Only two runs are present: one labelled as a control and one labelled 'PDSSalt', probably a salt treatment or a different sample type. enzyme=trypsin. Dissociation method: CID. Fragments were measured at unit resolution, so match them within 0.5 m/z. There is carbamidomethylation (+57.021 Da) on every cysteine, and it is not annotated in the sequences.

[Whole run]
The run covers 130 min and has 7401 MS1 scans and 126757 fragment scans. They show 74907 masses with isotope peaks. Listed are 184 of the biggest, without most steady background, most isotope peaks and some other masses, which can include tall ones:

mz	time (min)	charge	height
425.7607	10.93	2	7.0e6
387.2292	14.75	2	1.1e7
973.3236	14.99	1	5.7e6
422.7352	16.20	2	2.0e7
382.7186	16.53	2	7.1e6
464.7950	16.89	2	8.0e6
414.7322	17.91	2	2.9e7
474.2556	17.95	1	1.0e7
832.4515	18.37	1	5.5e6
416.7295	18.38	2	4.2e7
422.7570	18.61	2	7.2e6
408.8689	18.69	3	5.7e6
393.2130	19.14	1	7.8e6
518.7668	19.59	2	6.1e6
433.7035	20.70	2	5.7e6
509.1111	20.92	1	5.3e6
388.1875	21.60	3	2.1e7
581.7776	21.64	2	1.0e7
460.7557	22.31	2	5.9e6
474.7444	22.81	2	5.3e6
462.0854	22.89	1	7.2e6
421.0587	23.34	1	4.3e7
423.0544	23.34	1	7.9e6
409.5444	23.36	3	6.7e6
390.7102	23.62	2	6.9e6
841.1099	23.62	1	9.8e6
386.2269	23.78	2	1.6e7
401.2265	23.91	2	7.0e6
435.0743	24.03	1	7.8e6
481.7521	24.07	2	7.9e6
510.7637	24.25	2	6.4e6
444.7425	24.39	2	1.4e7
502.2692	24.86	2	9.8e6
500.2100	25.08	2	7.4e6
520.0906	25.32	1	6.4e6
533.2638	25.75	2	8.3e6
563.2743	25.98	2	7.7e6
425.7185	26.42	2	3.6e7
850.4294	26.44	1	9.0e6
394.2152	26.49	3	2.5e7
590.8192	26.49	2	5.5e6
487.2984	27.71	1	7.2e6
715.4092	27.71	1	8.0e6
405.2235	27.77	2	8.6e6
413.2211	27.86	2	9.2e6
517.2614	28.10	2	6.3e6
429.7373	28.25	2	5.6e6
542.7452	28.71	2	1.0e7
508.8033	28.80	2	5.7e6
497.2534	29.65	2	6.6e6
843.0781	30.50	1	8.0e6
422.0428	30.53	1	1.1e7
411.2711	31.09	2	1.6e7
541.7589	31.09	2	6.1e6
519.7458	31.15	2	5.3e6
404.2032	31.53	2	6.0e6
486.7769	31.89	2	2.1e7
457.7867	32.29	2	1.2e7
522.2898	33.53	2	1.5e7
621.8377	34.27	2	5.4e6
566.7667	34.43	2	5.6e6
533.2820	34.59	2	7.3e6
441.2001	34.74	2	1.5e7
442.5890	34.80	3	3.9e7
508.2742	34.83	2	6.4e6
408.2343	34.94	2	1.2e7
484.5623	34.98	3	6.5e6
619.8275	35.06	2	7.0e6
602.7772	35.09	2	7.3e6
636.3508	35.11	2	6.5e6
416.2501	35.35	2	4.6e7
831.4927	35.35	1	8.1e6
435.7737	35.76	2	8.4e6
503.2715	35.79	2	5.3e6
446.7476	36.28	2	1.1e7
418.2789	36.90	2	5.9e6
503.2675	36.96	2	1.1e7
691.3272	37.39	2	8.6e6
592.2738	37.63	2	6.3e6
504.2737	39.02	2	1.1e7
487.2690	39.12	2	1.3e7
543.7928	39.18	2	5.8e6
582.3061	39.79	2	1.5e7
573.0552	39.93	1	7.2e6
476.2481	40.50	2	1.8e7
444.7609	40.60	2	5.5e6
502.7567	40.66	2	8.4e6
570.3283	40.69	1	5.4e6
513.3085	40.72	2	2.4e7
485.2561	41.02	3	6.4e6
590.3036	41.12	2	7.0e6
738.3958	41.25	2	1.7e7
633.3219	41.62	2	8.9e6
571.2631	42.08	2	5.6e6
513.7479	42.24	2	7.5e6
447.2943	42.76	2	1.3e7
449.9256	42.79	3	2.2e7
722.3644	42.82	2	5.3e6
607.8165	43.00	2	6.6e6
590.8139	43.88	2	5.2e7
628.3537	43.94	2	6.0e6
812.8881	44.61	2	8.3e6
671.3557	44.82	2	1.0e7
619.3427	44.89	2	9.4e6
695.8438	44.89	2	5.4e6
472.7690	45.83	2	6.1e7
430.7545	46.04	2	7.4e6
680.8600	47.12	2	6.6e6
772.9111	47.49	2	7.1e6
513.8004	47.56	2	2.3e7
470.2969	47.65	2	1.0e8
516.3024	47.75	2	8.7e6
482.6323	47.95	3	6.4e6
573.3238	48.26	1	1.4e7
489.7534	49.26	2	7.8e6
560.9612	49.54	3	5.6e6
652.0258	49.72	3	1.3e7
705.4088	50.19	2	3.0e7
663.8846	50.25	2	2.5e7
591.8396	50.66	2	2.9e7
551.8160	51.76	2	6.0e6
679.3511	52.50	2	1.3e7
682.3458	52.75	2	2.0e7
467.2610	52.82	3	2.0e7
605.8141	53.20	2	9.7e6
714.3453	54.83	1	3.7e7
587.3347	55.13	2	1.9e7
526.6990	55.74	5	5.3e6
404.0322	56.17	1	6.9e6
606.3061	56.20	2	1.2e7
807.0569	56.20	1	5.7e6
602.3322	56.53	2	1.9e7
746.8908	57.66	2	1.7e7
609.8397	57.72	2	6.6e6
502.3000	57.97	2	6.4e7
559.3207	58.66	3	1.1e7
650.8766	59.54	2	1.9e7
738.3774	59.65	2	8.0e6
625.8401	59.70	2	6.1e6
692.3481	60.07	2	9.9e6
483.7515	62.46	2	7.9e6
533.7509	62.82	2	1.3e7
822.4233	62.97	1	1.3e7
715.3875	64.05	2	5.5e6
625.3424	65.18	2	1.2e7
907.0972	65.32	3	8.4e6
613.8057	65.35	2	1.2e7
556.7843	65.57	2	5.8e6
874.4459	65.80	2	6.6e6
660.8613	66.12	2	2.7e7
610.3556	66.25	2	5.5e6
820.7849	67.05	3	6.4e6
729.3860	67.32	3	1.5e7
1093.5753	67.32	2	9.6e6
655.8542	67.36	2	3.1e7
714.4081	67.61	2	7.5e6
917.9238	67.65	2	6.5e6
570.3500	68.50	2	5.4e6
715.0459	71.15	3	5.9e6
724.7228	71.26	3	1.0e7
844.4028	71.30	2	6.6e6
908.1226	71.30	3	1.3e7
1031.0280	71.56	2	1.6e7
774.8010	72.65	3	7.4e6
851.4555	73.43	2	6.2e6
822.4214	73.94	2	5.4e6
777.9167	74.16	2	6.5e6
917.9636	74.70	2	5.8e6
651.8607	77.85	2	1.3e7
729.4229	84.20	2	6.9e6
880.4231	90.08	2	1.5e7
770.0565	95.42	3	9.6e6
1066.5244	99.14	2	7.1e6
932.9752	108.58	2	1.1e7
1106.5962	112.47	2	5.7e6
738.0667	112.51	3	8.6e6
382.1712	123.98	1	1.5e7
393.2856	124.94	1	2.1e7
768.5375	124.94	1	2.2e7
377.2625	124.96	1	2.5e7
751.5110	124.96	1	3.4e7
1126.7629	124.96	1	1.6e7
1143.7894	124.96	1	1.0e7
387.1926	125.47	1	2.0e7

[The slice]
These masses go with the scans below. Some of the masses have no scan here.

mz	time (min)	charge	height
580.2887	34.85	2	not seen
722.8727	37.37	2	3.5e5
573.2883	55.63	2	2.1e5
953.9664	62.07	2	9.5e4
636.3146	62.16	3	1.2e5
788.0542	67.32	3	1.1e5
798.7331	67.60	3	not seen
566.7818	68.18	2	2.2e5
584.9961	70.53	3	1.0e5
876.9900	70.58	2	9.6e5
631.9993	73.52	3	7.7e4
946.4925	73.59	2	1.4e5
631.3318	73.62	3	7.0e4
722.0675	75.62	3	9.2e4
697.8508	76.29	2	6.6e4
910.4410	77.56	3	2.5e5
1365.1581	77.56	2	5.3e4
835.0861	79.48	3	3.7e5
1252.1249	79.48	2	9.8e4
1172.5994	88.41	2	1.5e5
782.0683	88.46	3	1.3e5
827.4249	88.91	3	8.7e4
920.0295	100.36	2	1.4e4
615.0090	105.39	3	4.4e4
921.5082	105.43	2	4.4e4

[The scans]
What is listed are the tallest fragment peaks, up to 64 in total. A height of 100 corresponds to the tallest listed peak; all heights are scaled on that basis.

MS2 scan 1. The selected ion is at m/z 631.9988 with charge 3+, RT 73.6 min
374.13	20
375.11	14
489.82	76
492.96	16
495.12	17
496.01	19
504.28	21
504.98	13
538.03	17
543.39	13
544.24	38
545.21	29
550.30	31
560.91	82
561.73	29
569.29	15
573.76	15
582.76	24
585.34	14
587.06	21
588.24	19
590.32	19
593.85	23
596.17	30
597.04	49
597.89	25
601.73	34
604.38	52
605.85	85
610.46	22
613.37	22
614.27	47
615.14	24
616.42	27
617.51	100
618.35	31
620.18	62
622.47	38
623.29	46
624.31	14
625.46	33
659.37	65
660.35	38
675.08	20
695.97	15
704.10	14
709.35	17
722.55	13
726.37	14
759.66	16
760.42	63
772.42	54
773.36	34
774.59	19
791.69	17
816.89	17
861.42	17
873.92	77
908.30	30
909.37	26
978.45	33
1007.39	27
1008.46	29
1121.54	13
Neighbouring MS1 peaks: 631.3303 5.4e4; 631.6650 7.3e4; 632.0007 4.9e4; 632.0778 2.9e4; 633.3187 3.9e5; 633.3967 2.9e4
Fragment annotation: 374.13 y3, 492.96 y9++, 504.28 b9++, 544.24 y5, 560.91 b10++, 617.51 b11++, 625.46 precursor-H2O+++, 659.37 y6, 675.08 b12++, 772.42 y7, 773.36 y7 13C, 791.69 y15++, 816.89 b15++, 873.92 b16++, 908.30 b8, 1007.39 b9
Best hit: FYDPQAGEVLIDGINIK via the M+2 peak - high, 90%

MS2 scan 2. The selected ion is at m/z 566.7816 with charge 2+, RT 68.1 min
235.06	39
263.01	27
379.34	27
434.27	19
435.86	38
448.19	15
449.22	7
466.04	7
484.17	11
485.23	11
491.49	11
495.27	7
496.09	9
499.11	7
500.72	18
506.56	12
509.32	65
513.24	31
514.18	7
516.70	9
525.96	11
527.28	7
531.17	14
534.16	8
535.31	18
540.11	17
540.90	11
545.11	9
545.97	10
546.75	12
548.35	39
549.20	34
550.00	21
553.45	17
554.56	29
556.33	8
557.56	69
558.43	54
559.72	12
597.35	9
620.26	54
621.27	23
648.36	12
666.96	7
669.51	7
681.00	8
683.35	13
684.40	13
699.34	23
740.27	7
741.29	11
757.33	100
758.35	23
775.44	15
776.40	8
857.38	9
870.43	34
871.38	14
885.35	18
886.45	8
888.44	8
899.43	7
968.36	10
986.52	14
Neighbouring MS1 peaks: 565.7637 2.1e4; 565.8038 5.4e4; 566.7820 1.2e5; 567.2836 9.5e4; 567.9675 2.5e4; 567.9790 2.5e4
Fragment annotation: 235.06 a2, 263.01 b2, 379.34 y5++, 434.27 y3, 435.86 y6++, 495.27 b4-H2O, 509.32 y7++, 513.24 b4, 514.18 b4 13C, 557.56 precursor-H2O++, 620.26 y4, 621.27 y4 13C, 699.34 b5, 740.27 y5-NH3, 757.33 y5, 758.35 y5 13C, 857.38 a6, 870.43 y6, 871.38 y6 13C, 885.35 b6, 886.45 b6 13C, 968.36 b7-H2O, 986.52 b7
Best hit: DFLHWWTK - very high, 99%

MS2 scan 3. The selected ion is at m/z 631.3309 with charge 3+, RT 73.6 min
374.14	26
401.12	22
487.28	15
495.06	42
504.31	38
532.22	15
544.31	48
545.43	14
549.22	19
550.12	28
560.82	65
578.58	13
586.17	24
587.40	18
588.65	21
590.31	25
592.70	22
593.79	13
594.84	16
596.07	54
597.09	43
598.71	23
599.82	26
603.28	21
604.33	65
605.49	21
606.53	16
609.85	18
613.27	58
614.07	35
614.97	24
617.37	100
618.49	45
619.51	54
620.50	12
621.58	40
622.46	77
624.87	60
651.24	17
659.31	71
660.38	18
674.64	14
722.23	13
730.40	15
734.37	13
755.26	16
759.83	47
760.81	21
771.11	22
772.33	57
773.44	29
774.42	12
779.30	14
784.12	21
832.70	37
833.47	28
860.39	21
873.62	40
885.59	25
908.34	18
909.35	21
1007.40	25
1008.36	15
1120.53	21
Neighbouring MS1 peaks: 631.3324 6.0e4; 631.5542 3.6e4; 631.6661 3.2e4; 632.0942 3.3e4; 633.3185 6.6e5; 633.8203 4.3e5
Fragment annotation: 374.14 y3, 487.28 y4, 504.31 b9++, 544.31 y5, 545.43 y5 13C, 560.82 b10++, 586.17 y11++, 617.37 b11++, 621.58 y12++, 651.24 b5, 659.31 y6, 660.38 y6 13C, 722.23 b6, 759.83 b14++, 772.33 y7, 773.44 y7 13C, 779.30 b7, 873.62 b16++, 885.59 y8, 908.34 b8, 1007.40 b9, 1008.36 b9 13C, 1120.53 b10
Best hit: FYDPQAGEVLIDGINIK - very high, 99%

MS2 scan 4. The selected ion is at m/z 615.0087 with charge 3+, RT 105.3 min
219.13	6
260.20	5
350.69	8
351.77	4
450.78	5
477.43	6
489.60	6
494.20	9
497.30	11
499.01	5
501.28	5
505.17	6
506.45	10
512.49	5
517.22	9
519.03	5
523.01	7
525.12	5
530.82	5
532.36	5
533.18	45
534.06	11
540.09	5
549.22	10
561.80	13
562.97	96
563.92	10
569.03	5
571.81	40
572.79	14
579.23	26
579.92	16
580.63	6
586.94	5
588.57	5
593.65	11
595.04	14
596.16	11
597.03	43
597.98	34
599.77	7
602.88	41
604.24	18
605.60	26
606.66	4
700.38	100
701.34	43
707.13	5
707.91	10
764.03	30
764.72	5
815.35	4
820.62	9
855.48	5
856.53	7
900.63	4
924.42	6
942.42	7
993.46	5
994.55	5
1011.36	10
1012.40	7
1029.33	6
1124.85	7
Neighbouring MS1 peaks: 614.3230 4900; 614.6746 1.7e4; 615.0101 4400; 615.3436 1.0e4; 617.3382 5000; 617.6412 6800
Fragment annotation: 260.20 y2, 350.69 y6++, 450.78 y8++, 494.20 y9++, 506.45 b10-H2O++, 562.97 b11-H2O++, 571.81 b11++, 700.38 y6, 701.34 y6 13C, 764.03 y14++, 820.62 y15++, 855.48 b8, 900.63 y8, 942.42 b9
Best hit: DSLLELALSSLPEDVLK via the M+1 peak - very high, 99%

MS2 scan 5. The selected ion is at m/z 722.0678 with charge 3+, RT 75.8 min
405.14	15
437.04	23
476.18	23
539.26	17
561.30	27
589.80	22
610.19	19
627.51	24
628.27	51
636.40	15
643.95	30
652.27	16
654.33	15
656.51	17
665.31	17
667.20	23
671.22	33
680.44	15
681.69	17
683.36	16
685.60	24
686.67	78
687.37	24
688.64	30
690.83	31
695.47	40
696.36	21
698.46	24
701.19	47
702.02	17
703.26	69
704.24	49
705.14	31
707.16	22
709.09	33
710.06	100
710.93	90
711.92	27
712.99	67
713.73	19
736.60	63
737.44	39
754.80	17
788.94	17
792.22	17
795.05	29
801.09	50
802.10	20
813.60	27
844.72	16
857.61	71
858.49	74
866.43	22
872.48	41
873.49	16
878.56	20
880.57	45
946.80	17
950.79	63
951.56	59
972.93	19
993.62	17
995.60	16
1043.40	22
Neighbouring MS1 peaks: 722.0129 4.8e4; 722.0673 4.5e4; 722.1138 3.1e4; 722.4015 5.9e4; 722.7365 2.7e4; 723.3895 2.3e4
Fragment annotation: 405.14 y3, 476.18 y4, 539.26 b6, 561.30 b14++, 589.80 b15++, 671.22 y14++, 695.47 b17++, 813.60 y18++, 872.48 y8, 873.49 y8 13C, 880.57 b11 or b21++, 995.60 b23++, 1043.40 y10
Best hit: IAAGLIAGGVGAAVGNPADLAMVR - very high, 99%

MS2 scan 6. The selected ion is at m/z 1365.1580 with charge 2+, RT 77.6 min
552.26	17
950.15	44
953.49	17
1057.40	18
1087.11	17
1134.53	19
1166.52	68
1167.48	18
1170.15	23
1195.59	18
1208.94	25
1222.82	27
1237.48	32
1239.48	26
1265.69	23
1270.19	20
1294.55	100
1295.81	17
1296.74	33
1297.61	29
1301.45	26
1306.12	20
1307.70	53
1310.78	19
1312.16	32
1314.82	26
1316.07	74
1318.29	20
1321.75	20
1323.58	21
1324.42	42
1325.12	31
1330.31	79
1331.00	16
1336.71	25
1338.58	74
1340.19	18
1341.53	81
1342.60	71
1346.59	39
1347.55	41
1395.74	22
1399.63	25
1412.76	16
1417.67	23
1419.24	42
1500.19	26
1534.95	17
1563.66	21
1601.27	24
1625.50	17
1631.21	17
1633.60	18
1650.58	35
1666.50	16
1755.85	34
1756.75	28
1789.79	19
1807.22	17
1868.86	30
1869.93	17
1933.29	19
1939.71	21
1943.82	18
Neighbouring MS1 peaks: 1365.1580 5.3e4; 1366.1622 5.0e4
Fragment annotation: 953.49 y9, 1134.53 b11, 1166.52 y11, 1167.48 y11 13C, 1237.48 y12, 1294.55 y13, 1395.74 y14, 1417.67 b14-H2O, 1563.66 b16, 1755.85 y17, 1756.75 y17 13C, 1868.86 y18, 1869.93 y18 13C
Best hit: ISSVNAMSALCEATGANVSEVSYAIGK - high, 90%

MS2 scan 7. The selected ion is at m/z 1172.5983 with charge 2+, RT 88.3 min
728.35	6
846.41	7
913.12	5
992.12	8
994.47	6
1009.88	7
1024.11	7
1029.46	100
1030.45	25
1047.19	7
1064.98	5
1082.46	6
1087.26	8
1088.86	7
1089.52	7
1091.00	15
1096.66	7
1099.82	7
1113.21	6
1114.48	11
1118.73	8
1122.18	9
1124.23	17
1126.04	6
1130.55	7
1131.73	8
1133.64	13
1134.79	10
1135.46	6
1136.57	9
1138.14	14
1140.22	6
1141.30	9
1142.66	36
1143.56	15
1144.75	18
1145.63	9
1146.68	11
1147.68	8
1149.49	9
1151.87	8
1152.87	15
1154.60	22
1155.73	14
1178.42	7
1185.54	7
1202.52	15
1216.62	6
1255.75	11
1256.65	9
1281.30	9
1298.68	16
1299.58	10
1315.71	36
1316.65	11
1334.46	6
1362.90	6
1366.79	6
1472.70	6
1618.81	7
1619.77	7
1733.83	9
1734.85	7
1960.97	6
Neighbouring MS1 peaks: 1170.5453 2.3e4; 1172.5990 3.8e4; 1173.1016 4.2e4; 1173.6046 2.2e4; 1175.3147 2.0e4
Fragment annotation: 1029.46 y9, 1030.45 y9 13C, 1089.52 b10, 1142.66 y10, 1143.56 y10 13C, 1185.54 b11-NH3, 1202.52 b11, 1255.75 y11, 1256.65 y11 13C, 1298.68 b12-NH3, 1299.58 b12-NH3 13C, 1315.71 b12, 1316.65 b12 13C, 1366.79 y12-H2O, 1618.81 y14, 1619.77 y14 13C, 1733.83 y15, 1734.85 y15 13C, 1960.97 y17
Best hit: VNAVNLDFSEILPEDVEAELK - high, 90%

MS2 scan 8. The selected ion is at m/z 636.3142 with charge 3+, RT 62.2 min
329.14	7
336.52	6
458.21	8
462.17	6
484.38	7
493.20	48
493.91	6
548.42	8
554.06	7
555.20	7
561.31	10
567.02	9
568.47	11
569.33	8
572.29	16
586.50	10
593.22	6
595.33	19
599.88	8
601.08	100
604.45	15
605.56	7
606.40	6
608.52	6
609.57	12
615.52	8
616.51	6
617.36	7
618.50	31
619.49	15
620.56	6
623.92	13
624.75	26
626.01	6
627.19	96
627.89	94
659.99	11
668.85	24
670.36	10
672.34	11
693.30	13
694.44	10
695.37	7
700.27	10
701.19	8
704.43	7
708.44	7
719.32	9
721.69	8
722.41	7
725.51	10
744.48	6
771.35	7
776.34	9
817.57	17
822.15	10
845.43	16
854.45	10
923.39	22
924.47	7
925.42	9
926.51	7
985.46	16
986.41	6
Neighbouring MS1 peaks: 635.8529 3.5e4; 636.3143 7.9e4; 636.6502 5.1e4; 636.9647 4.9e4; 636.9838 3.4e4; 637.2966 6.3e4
Fragment annotation: 458.21 y4, 572.29 y5, 595.33 b12-H2O++, 604.45 b12++, 700.27 y6, 725.51 b14++, 771.35 y7, 822.15 y16++
Best hit: YTSLPADFGAIAQNPDAR - high, 90%

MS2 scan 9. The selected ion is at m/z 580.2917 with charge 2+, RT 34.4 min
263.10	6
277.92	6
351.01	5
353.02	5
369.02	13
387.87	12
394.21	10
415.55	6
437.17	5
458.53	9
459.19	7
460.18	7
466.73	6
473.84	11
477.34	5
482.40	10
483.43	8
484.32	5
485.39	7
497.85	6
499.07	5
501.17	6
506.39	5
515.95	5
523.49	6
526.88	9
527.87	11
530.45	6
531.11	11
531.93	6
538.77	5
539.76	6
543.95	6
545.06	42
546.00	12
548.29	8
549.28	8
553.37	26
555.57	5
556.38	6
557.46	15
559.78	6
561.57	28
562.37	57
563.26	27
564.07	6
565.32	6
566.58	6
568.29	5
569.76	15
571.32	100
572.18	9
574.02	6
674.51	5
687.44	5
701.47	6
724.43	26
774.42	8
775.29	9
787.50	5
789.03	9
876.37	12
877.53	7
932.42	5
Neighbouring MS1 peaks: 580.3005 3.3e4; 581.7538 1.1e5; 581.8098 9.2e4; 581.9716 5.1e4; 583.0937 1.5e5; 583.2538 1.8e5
Fragment annotation: none made
Best hit: not identified

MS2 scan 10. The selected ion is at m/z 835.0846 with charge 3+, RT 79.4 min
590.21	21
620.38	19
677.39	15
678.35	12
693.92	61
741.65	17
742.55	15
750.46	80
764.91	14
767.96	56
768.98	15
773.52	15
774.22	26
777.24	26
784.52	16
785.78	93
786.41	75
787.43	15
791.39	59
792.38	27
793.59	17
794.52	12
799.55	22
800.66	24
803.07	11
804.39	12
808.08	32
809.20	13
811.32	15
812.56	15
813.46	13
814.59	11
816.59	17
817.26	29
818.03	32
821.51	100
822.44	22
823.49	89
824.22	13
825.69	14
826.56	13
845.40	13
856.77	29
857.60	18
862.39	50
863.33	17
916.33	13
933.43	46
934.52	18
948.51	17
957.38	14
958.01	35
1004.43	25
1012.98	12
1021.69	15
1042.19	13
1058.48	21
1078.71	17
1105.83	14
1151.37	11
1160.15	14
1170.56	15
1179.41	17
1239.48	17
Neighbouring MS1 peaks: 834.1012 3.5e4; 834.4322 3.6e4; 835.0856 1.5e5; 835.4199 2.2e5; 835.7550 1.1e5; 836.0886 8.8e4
Fragment annotation: 590.21 y5, 620.38 b13++ or b7, 677.39 y6, 693.92 b14++, 750.46 b15++, 785.78 b16++, 791.39 y7, 792.38 y7 13C, 804.39 y16++, 821.51 b17++, 845.40 y8-NH3, 862.39 y8, 863.33 y8 13C, 933.43 y9, 934.52 y9 13C, 957.38 b20++, 1004.43 y10, 1021.69 y20++, 1078.71 y22++, 1160.15 y23++, 1239.48 b13
Best hit: ALYGGTGNYASALFLAAANSNSLEK - very high, 99%

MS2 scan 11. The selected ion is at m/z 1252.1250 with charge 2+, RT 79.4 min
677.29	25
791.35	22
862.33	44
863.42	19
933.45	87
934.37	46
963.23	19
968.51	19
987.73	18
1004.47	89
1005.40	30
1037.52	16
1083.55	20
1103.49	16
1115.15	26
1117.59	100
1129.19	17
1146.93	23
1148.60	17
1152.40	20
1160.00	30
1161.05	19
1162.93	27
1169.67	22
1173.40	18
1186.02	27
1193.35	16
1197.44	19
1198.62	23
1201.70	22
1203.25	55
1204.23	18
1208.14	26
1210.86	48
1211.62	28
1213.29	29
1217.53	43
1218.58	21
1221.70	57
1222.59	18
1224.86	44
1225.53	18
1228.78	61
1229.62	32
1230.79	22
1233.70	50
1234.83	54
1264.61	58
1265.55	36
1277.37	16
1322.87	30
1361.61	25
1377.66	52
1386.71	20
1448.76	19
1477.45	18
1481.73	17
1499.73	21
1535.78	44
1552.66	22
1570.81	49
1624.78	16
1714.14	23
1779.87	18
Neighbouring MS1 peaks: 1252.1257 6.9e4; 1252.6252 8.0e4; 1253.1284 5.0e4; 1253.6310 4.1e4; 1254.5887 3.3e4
Same neutral mass as scan 10, in a different charge state and at about the same time. Recurring here: scan 10's y6, y7, y8, y9, y10 and y23++.
Fragment annotation: 677.29 y6, 791.35 y7, 862.33 y8, 863.42 y8 13C, 933.45 y9, 934.37 y9 13C, 968.51 b10, 1004.47 y10, 1005.40 y10 13C, 1037.52 b11-H2O, 1117.59 y11, 1160.00 y23++, 1264.61 y12, 1265.55 y12 13C, 1377.66 y13, 1386.71 b14, 1448.76 y14, 1481.73 b15-H2O, 1499.73 b15, 1535.78 y15, 1552.66 b16-H2O, 1570.81 b16, 1624.78 b17-NH3
Best hit: ALYGGTGNYASALFLAAANSNSLEK - high, 90%

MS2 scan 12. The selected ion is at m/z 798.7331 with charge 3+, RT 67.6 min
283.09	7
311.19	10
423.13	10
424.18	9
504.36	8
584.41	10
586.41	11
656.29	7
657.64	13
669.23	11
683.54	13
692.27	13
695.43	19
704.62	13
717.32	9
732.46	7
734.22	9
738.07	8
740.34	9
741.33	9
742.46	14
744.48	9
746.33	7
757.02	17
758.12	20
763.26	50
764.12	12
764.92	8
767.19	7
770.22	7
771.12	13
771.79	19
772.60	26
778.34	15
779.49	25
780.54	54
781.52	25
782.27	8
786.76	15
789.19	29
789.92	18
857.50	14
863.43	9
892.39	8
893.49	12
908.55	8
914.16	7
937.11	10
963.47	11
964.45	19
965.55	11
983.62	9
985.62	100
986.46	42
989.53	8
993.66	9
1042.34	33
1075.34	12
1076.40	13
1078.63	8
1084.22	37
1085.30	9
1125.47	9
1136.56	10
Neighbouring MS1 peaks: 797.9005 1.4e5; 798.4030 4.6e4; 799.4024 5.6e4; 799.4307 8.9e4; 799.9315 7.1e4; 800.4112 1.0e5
Fragment annotation: 656.29 y11-H2O++, 669.23 y5, 740.34 y6, 778.34 b8-NH3, 863.43 b17++, 1084.22 y20++
Best hit: NLPATAQVAAQQGQYLATCFNK - high, 90%

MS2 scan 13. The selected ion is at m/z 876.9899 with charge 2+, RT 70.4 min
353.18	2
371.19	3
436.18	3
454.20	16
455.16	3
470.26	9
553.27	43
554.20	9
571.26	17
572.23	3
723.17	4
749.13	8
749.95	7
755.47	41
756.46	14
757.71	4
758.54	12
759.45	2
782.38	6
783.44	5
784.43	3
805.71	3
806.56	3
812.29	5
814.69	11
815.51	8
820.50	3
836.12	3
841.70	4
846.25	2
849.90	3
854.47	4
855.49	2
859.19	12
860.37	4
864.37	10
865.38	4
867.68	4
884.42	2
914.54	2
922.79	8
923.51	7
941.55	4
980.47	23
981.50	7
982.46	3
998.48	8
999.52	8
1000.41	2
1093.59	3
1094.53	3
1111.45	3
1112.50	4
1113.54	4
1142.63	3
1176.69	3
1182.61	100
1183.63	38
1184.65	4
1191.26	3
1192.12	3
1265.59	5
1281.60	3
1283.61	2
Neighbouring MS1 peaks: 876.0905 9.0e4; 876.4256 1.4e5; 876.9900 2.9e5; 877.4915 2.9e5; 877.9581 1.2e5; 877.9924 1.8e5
Fragment annotation: 353.18 b4-H2O, 371.19 b4, 454.20 b5-H2O, 455.16 b5-H2O 13C, 470.26 y4, 553.27 b6-H2O, 554.20 b6-H2O 13C, 571.26 b6 or y5, 755.47 y7, 756.46 y7 13C, 812.29 b9, 820.50 y17++, 854.47 y8, 855.49 y8 13C, 923.51 y9-H2O, 941.55 y9, 980.47 b11-H2O, 981.50 b11-H2O 13C, 998.48 b11, 1182.61 y12, 1183.63 y12 13C, 1265.59 b14-H2O, 1281.60 y13, 1283.61 b14
Best hit: (+42.01)-AGTVTVPGSSVPSTPLLK - very high, 99%

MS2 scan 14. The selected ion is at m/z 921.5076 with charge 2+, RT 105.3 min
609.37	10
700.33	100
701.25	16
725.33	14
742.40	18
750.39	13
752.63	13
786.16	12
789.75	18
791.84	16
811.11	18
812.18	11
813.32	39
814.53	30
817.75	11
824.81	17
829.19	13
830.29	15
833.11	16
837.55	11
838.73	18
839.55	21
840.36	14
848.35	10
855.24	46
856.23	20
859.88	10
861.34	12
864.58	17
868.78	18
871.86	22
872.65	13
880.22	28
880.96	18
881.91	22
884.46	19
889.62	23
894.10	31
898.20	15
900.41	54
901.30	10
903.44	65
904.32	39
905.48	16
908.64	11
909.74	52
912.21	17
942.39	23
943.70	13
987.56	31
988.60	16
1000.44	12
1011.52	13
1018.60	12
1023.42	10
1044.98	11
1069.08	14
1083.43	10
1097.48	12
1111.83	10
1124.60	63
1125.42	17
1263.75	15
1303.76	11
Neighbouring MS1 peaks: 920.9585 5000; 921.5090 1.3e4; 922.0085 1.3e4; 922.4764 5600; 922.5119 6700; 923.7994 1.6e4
Fragment annotation: 700.33 y6, 701.25 y6 13C, 742.40 b7, 813.32 y7, 855.24 b8, 856.23 b8 13C, 900.41 y8, 901.30 y8 13C, 942.39 b9, 987.56 y9, 988.60 y9 13C, 1011.52 b10-H2O, 1124.60 b11-H2O, 1125.42 b11-H2O 13C
Best hit: DSLLELALSSLPEDVLK - moderate, 75%

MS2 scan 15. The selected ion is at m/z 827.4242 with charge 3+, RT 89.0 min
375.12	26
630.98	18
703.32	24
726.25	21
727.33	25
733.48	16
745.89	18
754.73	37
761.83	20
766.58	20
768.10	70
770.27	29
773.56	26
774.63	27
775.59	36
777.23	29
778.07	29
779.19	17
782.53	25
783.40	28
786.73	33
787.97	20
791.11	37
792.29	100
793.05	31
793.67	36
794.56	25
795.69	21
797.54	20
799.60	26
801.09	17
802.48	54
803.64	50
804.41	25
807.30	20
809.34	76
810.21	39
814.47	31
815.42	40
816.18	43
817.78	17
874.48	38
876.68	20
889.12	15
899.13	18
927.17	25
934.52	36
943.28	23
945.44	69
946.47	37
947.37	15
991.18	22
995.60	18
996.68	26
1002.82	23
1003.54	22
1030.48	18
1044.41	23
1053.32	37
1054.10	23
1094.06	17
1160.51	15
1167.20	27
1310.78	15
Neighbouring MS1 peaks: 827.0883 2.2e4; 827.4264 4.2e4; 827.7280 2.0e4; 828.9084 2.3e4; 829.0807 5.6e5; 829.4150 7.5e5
Fragment annotation: 375.12 y3, 703.32 y6, 727.33 b7, 768.10 y14++, 802.48 y7, 874.48 b8, 889.12 b17++, 934.52 y17++, 945.44 b9, 946.47 b9 13C, 991.18 y18++, 1002.82 b19++, 1003.54 y9-NH3, 1053.32 b20++, 1167.20 b22++
Best hit: GILSQLDFAPSGICSMVQVTDLK via the M+1 peak - high, 90%

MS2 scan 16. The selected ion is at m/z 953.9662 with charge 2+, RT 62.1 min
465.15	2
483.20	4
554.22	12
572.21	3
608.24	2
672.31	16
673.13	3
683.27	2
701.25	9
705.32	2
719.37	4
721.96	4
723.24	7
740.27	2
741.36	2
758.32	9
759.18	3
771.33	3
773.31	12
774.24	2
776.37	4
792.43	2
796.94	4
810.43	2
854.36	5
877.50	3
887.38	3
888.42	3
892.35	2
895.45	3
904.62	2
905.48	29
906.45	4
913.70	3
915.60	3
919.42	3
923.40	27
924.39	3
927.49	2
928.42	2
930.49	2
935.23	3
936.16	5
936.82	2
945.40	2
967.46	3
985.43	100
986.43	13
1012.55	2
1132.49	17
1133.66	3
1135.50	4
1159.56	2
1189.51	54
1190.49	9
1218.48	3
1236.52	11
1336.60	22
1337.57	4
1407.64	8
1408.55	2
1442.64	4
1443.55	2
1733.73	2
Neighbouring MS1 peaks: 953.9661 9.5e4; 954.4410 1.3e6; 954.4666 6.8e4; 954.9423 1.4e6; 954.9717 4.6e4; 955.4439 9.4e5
Fragment annotation: 465.15 b4, 554.22 y5-H2O, 572.21 y5, 683.27 y6-NH3, 721.96 y14++, 771.33 y7, 877.50 b8-H2O, 895.45 b8, 1012.55 y10, 1159.56 y11, 1189.51 b12-H2O, 1190.49 b12-H2O 13C, 1442.64 y14, 1443.55 y14 13C
Best hit: YTSLPADFGAIAQNPDAR - high, 90%

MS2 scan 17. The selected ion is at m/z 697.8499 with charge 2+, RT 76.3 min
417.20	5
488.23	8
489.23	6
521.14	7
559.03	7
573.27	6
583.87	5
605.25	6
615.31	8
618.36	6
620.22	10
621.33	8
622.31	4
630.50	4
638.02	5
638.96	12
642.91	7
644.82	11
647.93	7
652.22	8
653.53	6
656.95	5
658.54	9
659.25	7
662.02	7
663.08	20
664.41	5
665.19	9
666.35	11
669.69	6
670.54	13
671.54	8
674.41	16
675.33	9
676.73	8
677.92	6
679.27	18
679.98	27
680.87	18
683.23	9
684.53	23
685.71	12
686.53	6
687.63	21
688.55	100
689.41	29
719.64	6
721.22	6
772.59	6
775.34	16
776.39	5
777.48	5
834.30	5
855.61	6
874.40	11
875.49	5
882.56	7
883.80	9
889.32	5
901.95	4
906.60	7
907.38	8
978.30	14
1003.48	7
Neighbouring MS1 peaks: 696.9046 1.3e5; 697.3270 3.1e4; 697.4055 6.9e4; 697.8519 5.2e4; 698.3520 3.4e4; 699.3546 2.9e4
Fragment annotation: 417.20 y3, 488.23 y4, 521.14 b4, 620.22 b5, 674.41 y5, 675.33 y5 13C, 688.55 precursor-H2O++, 721.22 b6, 775.34 y6, 776.39 y6 13C, 874.40 y7, 875.49 y7 13C, 889.32 b7-H2O, 907.38 b7, 978.30 b8, 1003.48 y8
Best hit: DYLEVTWAELR - very high, 99%

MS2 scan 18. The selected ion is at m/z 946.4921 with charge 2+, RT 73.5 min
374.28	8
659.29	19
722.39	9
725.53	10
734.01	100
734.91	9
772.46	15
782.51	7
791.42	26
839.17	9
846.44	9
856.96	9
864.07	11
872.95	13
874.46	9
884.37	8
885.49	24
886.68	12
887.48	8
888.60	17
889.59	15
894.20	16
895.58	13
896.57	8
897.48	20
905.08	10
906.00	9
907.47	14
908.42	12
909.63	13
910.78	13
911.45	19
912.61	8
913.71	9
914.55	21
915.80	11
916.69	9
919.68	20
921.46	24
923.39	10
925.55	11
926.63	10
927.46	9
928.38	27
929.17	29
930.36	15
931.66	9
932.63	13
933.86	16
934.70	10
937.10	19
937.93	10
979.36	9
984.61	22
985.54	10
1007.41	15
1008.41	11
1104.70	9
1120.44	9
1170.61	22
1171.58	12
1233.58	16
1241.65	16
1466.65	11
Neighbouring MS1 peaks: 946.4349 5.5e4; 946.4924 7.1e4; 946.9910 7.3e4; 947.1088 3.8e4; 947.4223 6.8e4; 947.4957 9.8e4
Same neutral mass as scan 3, in a different charge state and at about the same time. Shared peaks include that scan's b6, b9, b10, y3, y6, y7 and y8.
Fragment annotation: 374.28 y3, 659.29 y6, 722.39 b6, 734.01 y14++, 772.46 y7, 782.51 y15-H2O++, 791.42 y15++, 872.95 y16++, 885.49 y8, 886.68 y8 13C, 984.61 y9, 985.54 y9 13C, 1007.41 b9, 1008.41 b9 13C, 1120.44 b10, 1170.61 y11, 1171.58 y11 13C, 1233.58 b11, 1241.65 y12, 1466.65 y14
Best hit: FYDPQAGEVLIDGINIK - very high, 99%

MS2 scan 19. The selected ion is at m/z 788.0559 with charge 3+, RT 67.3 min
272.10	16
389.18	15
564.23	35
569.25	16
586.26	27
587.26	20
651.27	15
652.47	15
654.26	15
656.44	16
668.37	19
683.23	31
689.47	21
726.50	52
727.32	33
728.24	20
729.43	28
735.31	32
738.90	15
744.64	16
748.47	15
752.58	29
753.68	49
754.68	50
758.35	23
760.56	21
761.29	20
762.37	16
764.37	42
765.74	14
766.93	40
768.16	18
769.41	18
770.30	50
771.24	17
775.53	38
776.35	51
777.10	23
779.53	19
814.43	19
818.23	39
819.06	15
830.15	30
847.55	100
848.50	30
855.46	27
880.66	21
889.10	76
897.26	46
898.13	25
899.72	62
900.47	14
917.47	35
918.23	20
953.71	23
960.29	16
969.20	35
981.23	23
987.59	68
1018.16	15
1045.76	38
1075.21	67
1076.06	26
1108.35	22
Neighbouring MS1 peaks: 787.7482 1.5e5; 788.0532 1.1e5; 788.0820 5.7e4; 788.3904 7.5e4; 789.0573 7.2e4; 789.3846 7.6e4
Fragment annotation: 389.18 y3, 586.26 b5, 652.47 y11++, 683.23 b6, 766.93 b13++, 776.35 y13++, 830.15 y7, 889.10 y15++, 969.20 y16++, 987.59 b17++, 1075.21 y9, 1076.06 y9 13C, 1108.35 b19++
Best hit: VNVLCPEFVQTNMAEQINQK - high, 90%

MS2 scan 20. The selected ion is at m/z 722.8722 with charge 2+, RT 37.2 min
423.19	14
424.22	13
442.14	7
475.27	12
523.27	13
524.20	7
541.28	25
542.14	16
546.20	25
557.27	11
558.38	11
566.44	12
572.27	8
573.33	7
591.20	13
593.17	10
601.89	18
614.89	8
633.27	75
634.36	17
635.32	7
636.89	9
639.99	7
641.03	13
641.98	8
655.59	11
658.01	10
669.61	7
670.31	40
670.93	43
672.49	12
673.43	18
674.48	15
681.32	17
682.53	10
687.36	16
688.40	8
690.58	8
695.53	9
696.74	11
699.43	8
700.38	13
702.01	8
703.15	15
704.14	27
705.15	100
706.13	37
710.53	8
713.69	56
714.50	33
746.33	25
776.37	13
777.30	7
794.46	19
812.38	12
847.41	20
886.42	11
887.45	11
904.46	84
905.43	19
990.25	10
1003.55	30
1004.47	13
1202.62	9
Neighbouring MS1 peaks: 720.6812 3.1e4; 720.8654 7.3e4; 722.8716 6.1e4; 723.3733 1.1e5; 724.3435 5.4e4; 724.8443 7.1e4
Fragment annotation: 442.14 b4, 475.27 y4, 523.27 b5-H2O, 541.28 b5, 546.20 y5, 566.44 y11++, 601.89 y12++, 633.27 y6, 634.36 y6 13C, 681.32 b7-H2O, 699.43 b7, 713.69 precursor-H2O++, 746.33 y7, 794.46 b8-H2O, 812.38 b8, 847.41 y8, 886.42 y9-H2O, 887.45 y9-NH3, 904.46 y9, 905.43 y9 13C, 1003.55 y10, 1004.47 y10 13C, 1202.62 y12
Best hit: EIAQVGTISANGER - very high, 99%

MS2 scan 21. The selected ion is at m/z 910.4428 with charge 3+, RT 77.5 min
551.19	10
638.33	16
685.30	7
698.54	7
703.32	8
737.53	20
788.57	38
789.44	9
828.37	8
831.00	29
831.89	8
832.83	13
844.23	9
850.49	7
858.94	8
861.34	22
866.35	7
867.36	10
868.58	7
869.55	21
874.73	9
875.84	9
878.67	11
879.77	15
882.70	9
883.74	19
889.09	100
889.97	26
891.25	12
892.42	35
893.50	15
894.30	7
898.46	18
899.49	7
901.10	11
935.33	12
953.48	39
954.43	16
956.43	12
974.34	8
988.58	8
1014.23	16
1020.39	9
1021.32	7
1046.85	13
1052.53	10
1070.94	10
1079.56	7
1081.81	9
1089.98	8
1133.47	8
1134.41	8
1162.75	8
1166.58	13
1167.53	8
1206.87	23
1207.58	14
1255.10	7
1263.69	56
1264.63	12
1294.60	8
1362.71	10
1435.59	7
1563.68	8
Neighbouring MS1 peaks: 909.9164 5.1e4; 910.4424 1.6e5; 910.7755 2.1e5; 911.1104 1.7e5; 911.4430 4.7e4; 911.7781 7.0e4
Same neutral mass as scan 6, at another charge and at about the same time. Recurring here: scan 6's b11, b16, y9, y11 and y13.
Fragment annotation: 551.19 y5, 638.33 y6, 685.30 b7-H2O, 698.54 y14++, 703.32 b7, 737.53 y7, 861.34 b9, 866.35 y8, 869.55 y17-H2O++, 878.67 y17++, 889.09 b18++, 953.48 y9, 954.43 y9 13C, 956.43 b10-H2O, 1014.23 y20++, 1052.53 y10, 1079.56 y21++, 1089.98 b22++, 1134.41 b11, 1166.58 y11, 1167.53 y11 13C, 1263.69 b25++, 1294.60 y13, 1435.59 b14, 1563.68 b16
Best hit: ISSVNAMSALCEATGANVSEVSYAIGK - very high, 99%

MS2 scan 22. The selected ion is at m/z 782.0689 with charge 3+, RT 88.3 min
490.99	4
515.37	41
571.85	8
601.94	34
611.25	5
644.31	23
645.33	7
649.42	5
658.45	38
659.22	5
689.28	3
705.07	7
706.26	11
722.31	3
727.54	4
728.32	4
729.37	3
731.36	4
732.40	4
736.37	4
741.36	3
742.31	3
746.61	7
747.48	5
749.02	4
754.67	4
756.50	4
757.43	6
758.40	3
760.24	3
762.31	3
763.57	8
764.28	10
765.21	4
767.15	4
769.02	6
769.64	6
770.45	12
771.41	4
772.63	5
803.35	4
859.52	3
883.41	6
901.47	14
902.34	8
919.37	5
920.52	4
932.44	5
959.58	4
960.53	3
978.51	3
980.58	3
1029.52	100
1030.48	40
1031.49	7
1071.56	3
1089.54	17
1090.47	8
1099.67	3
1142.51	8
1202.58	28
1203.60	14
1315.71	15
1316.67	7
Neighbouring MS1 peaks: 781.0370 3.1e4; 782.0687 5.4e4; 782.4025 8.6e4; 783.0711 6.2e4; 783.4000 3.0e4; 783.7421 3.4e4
Same neutral mass as scan 7, in a different charge state and at about the same time. Recurring here: scan 7's b10, b11, b12, y9 and y10.
Fragment annotation: 515.37 y9++, 571.85 y10++, 601.94 b11++, 658.45 b12++, 736.37 y13++, 803.35 y7, 932.44 y8, 978.51 b18++, 1029.52 y9, 1030.48 y9 13C, 1071.56 b10-H2O, 1089.54 b10, 1090.47 b10 13C, 1099.67 b20++, 1142.51 y10, 1202.58 b11, 1203.60 b11 13C, 1315.71 b12, 1316.67 b12 13C
Best hit: VNAVNLDFSEILPEDVEAELK - very high, 99%

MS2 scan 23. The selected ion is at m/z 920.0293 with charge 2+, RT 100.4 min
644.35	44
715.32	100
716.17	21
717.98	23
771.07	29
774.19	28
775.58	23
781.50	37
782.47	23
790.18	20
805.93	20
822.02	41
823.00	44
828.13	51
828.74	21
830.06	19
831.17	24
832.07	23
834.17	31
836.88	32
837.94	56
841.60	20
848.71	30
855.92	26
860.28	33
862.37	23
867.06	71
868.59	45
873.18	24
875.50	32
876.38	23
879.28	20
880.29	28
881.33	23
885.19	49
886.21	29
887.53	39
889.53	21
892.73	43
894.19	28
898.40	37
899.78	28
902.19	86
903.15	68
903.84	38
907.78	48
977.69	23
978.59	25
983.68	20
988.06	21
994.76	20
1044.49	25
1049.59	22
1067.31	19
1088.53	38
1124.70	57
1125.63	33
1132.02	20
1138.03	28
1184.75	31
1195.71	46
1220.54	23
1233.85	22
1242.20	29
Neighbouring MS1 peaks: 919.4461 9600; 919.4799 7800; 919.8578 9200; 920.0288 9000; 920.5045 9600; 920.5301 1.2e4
Fragment annotation: 1049.59 b10, 1233.85 b12
Best hit: GTPIAVKRILPSLSDDR via the M+1 peak - very low, 30%; or LFPAWLGILLAPTEAAR - very low, 10%
More than one sequence is compatible with the scan.

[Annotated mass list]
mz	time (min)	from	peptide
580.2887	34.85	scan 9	unassigned
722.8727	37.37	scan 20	EIAQVGTISANGER
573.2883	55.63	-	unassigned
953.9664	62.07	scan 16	YTSLPADFGAIAQNPDAR
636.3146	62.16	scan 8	YTSLPADFGAIAQNPDAR
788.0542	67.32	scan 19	VNVLCPEFVQTNMAEQINQK
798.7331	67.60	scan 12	NLPATAQVAAQQGQYLATCFNK
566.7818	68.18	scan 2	DFLHWWTK
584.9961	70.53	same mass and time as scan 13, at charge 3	(+42.01)-AGTVTVPGSSVPSTPLLK
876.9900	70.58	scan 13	(+42.01)-AGTVTVPGSSVPSTPLLK
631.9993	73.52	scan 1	FYDPQAGEVLIDGINIK via the M+2 peak
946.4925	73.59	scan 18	FYDPQAGEVLIDGINIK
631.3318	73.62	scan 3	FYDPQAGEVLIDGINIK
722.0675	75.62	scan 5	IAAGLIAGGVGAAVGNPADLAMVR
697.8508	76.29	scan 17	DYLEVTWAELR
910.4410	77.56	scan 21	ISSVNAMSALCEATGANVSEVSYAIGK
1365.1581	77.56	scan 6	ISSVNAMSALCEATGANVSEVSYAIGK
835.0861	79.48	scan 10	ALYGGTGNYASALFLAAANSNSLEK
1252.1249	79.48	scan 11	ALYGGTGNYASALFLAAANSNSLEK
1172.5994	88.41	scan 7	VNAVNLDFSEILPEDVEAELK
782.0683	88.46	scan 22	VNAVNLDFSEILPEDVEAELK
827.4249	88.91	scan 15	GILSQLDFAPSGICSMVQVTDLK via the M+1 peak
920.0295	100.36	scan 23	GTPIAVKRILPSLSDDR via the M+1 peak (only a guess)
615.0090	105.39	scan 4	DSLLELALSSLPEDVLK via the M+1 peak
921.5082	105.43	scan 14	DSLLELALSSLPEDVLK (uncertain)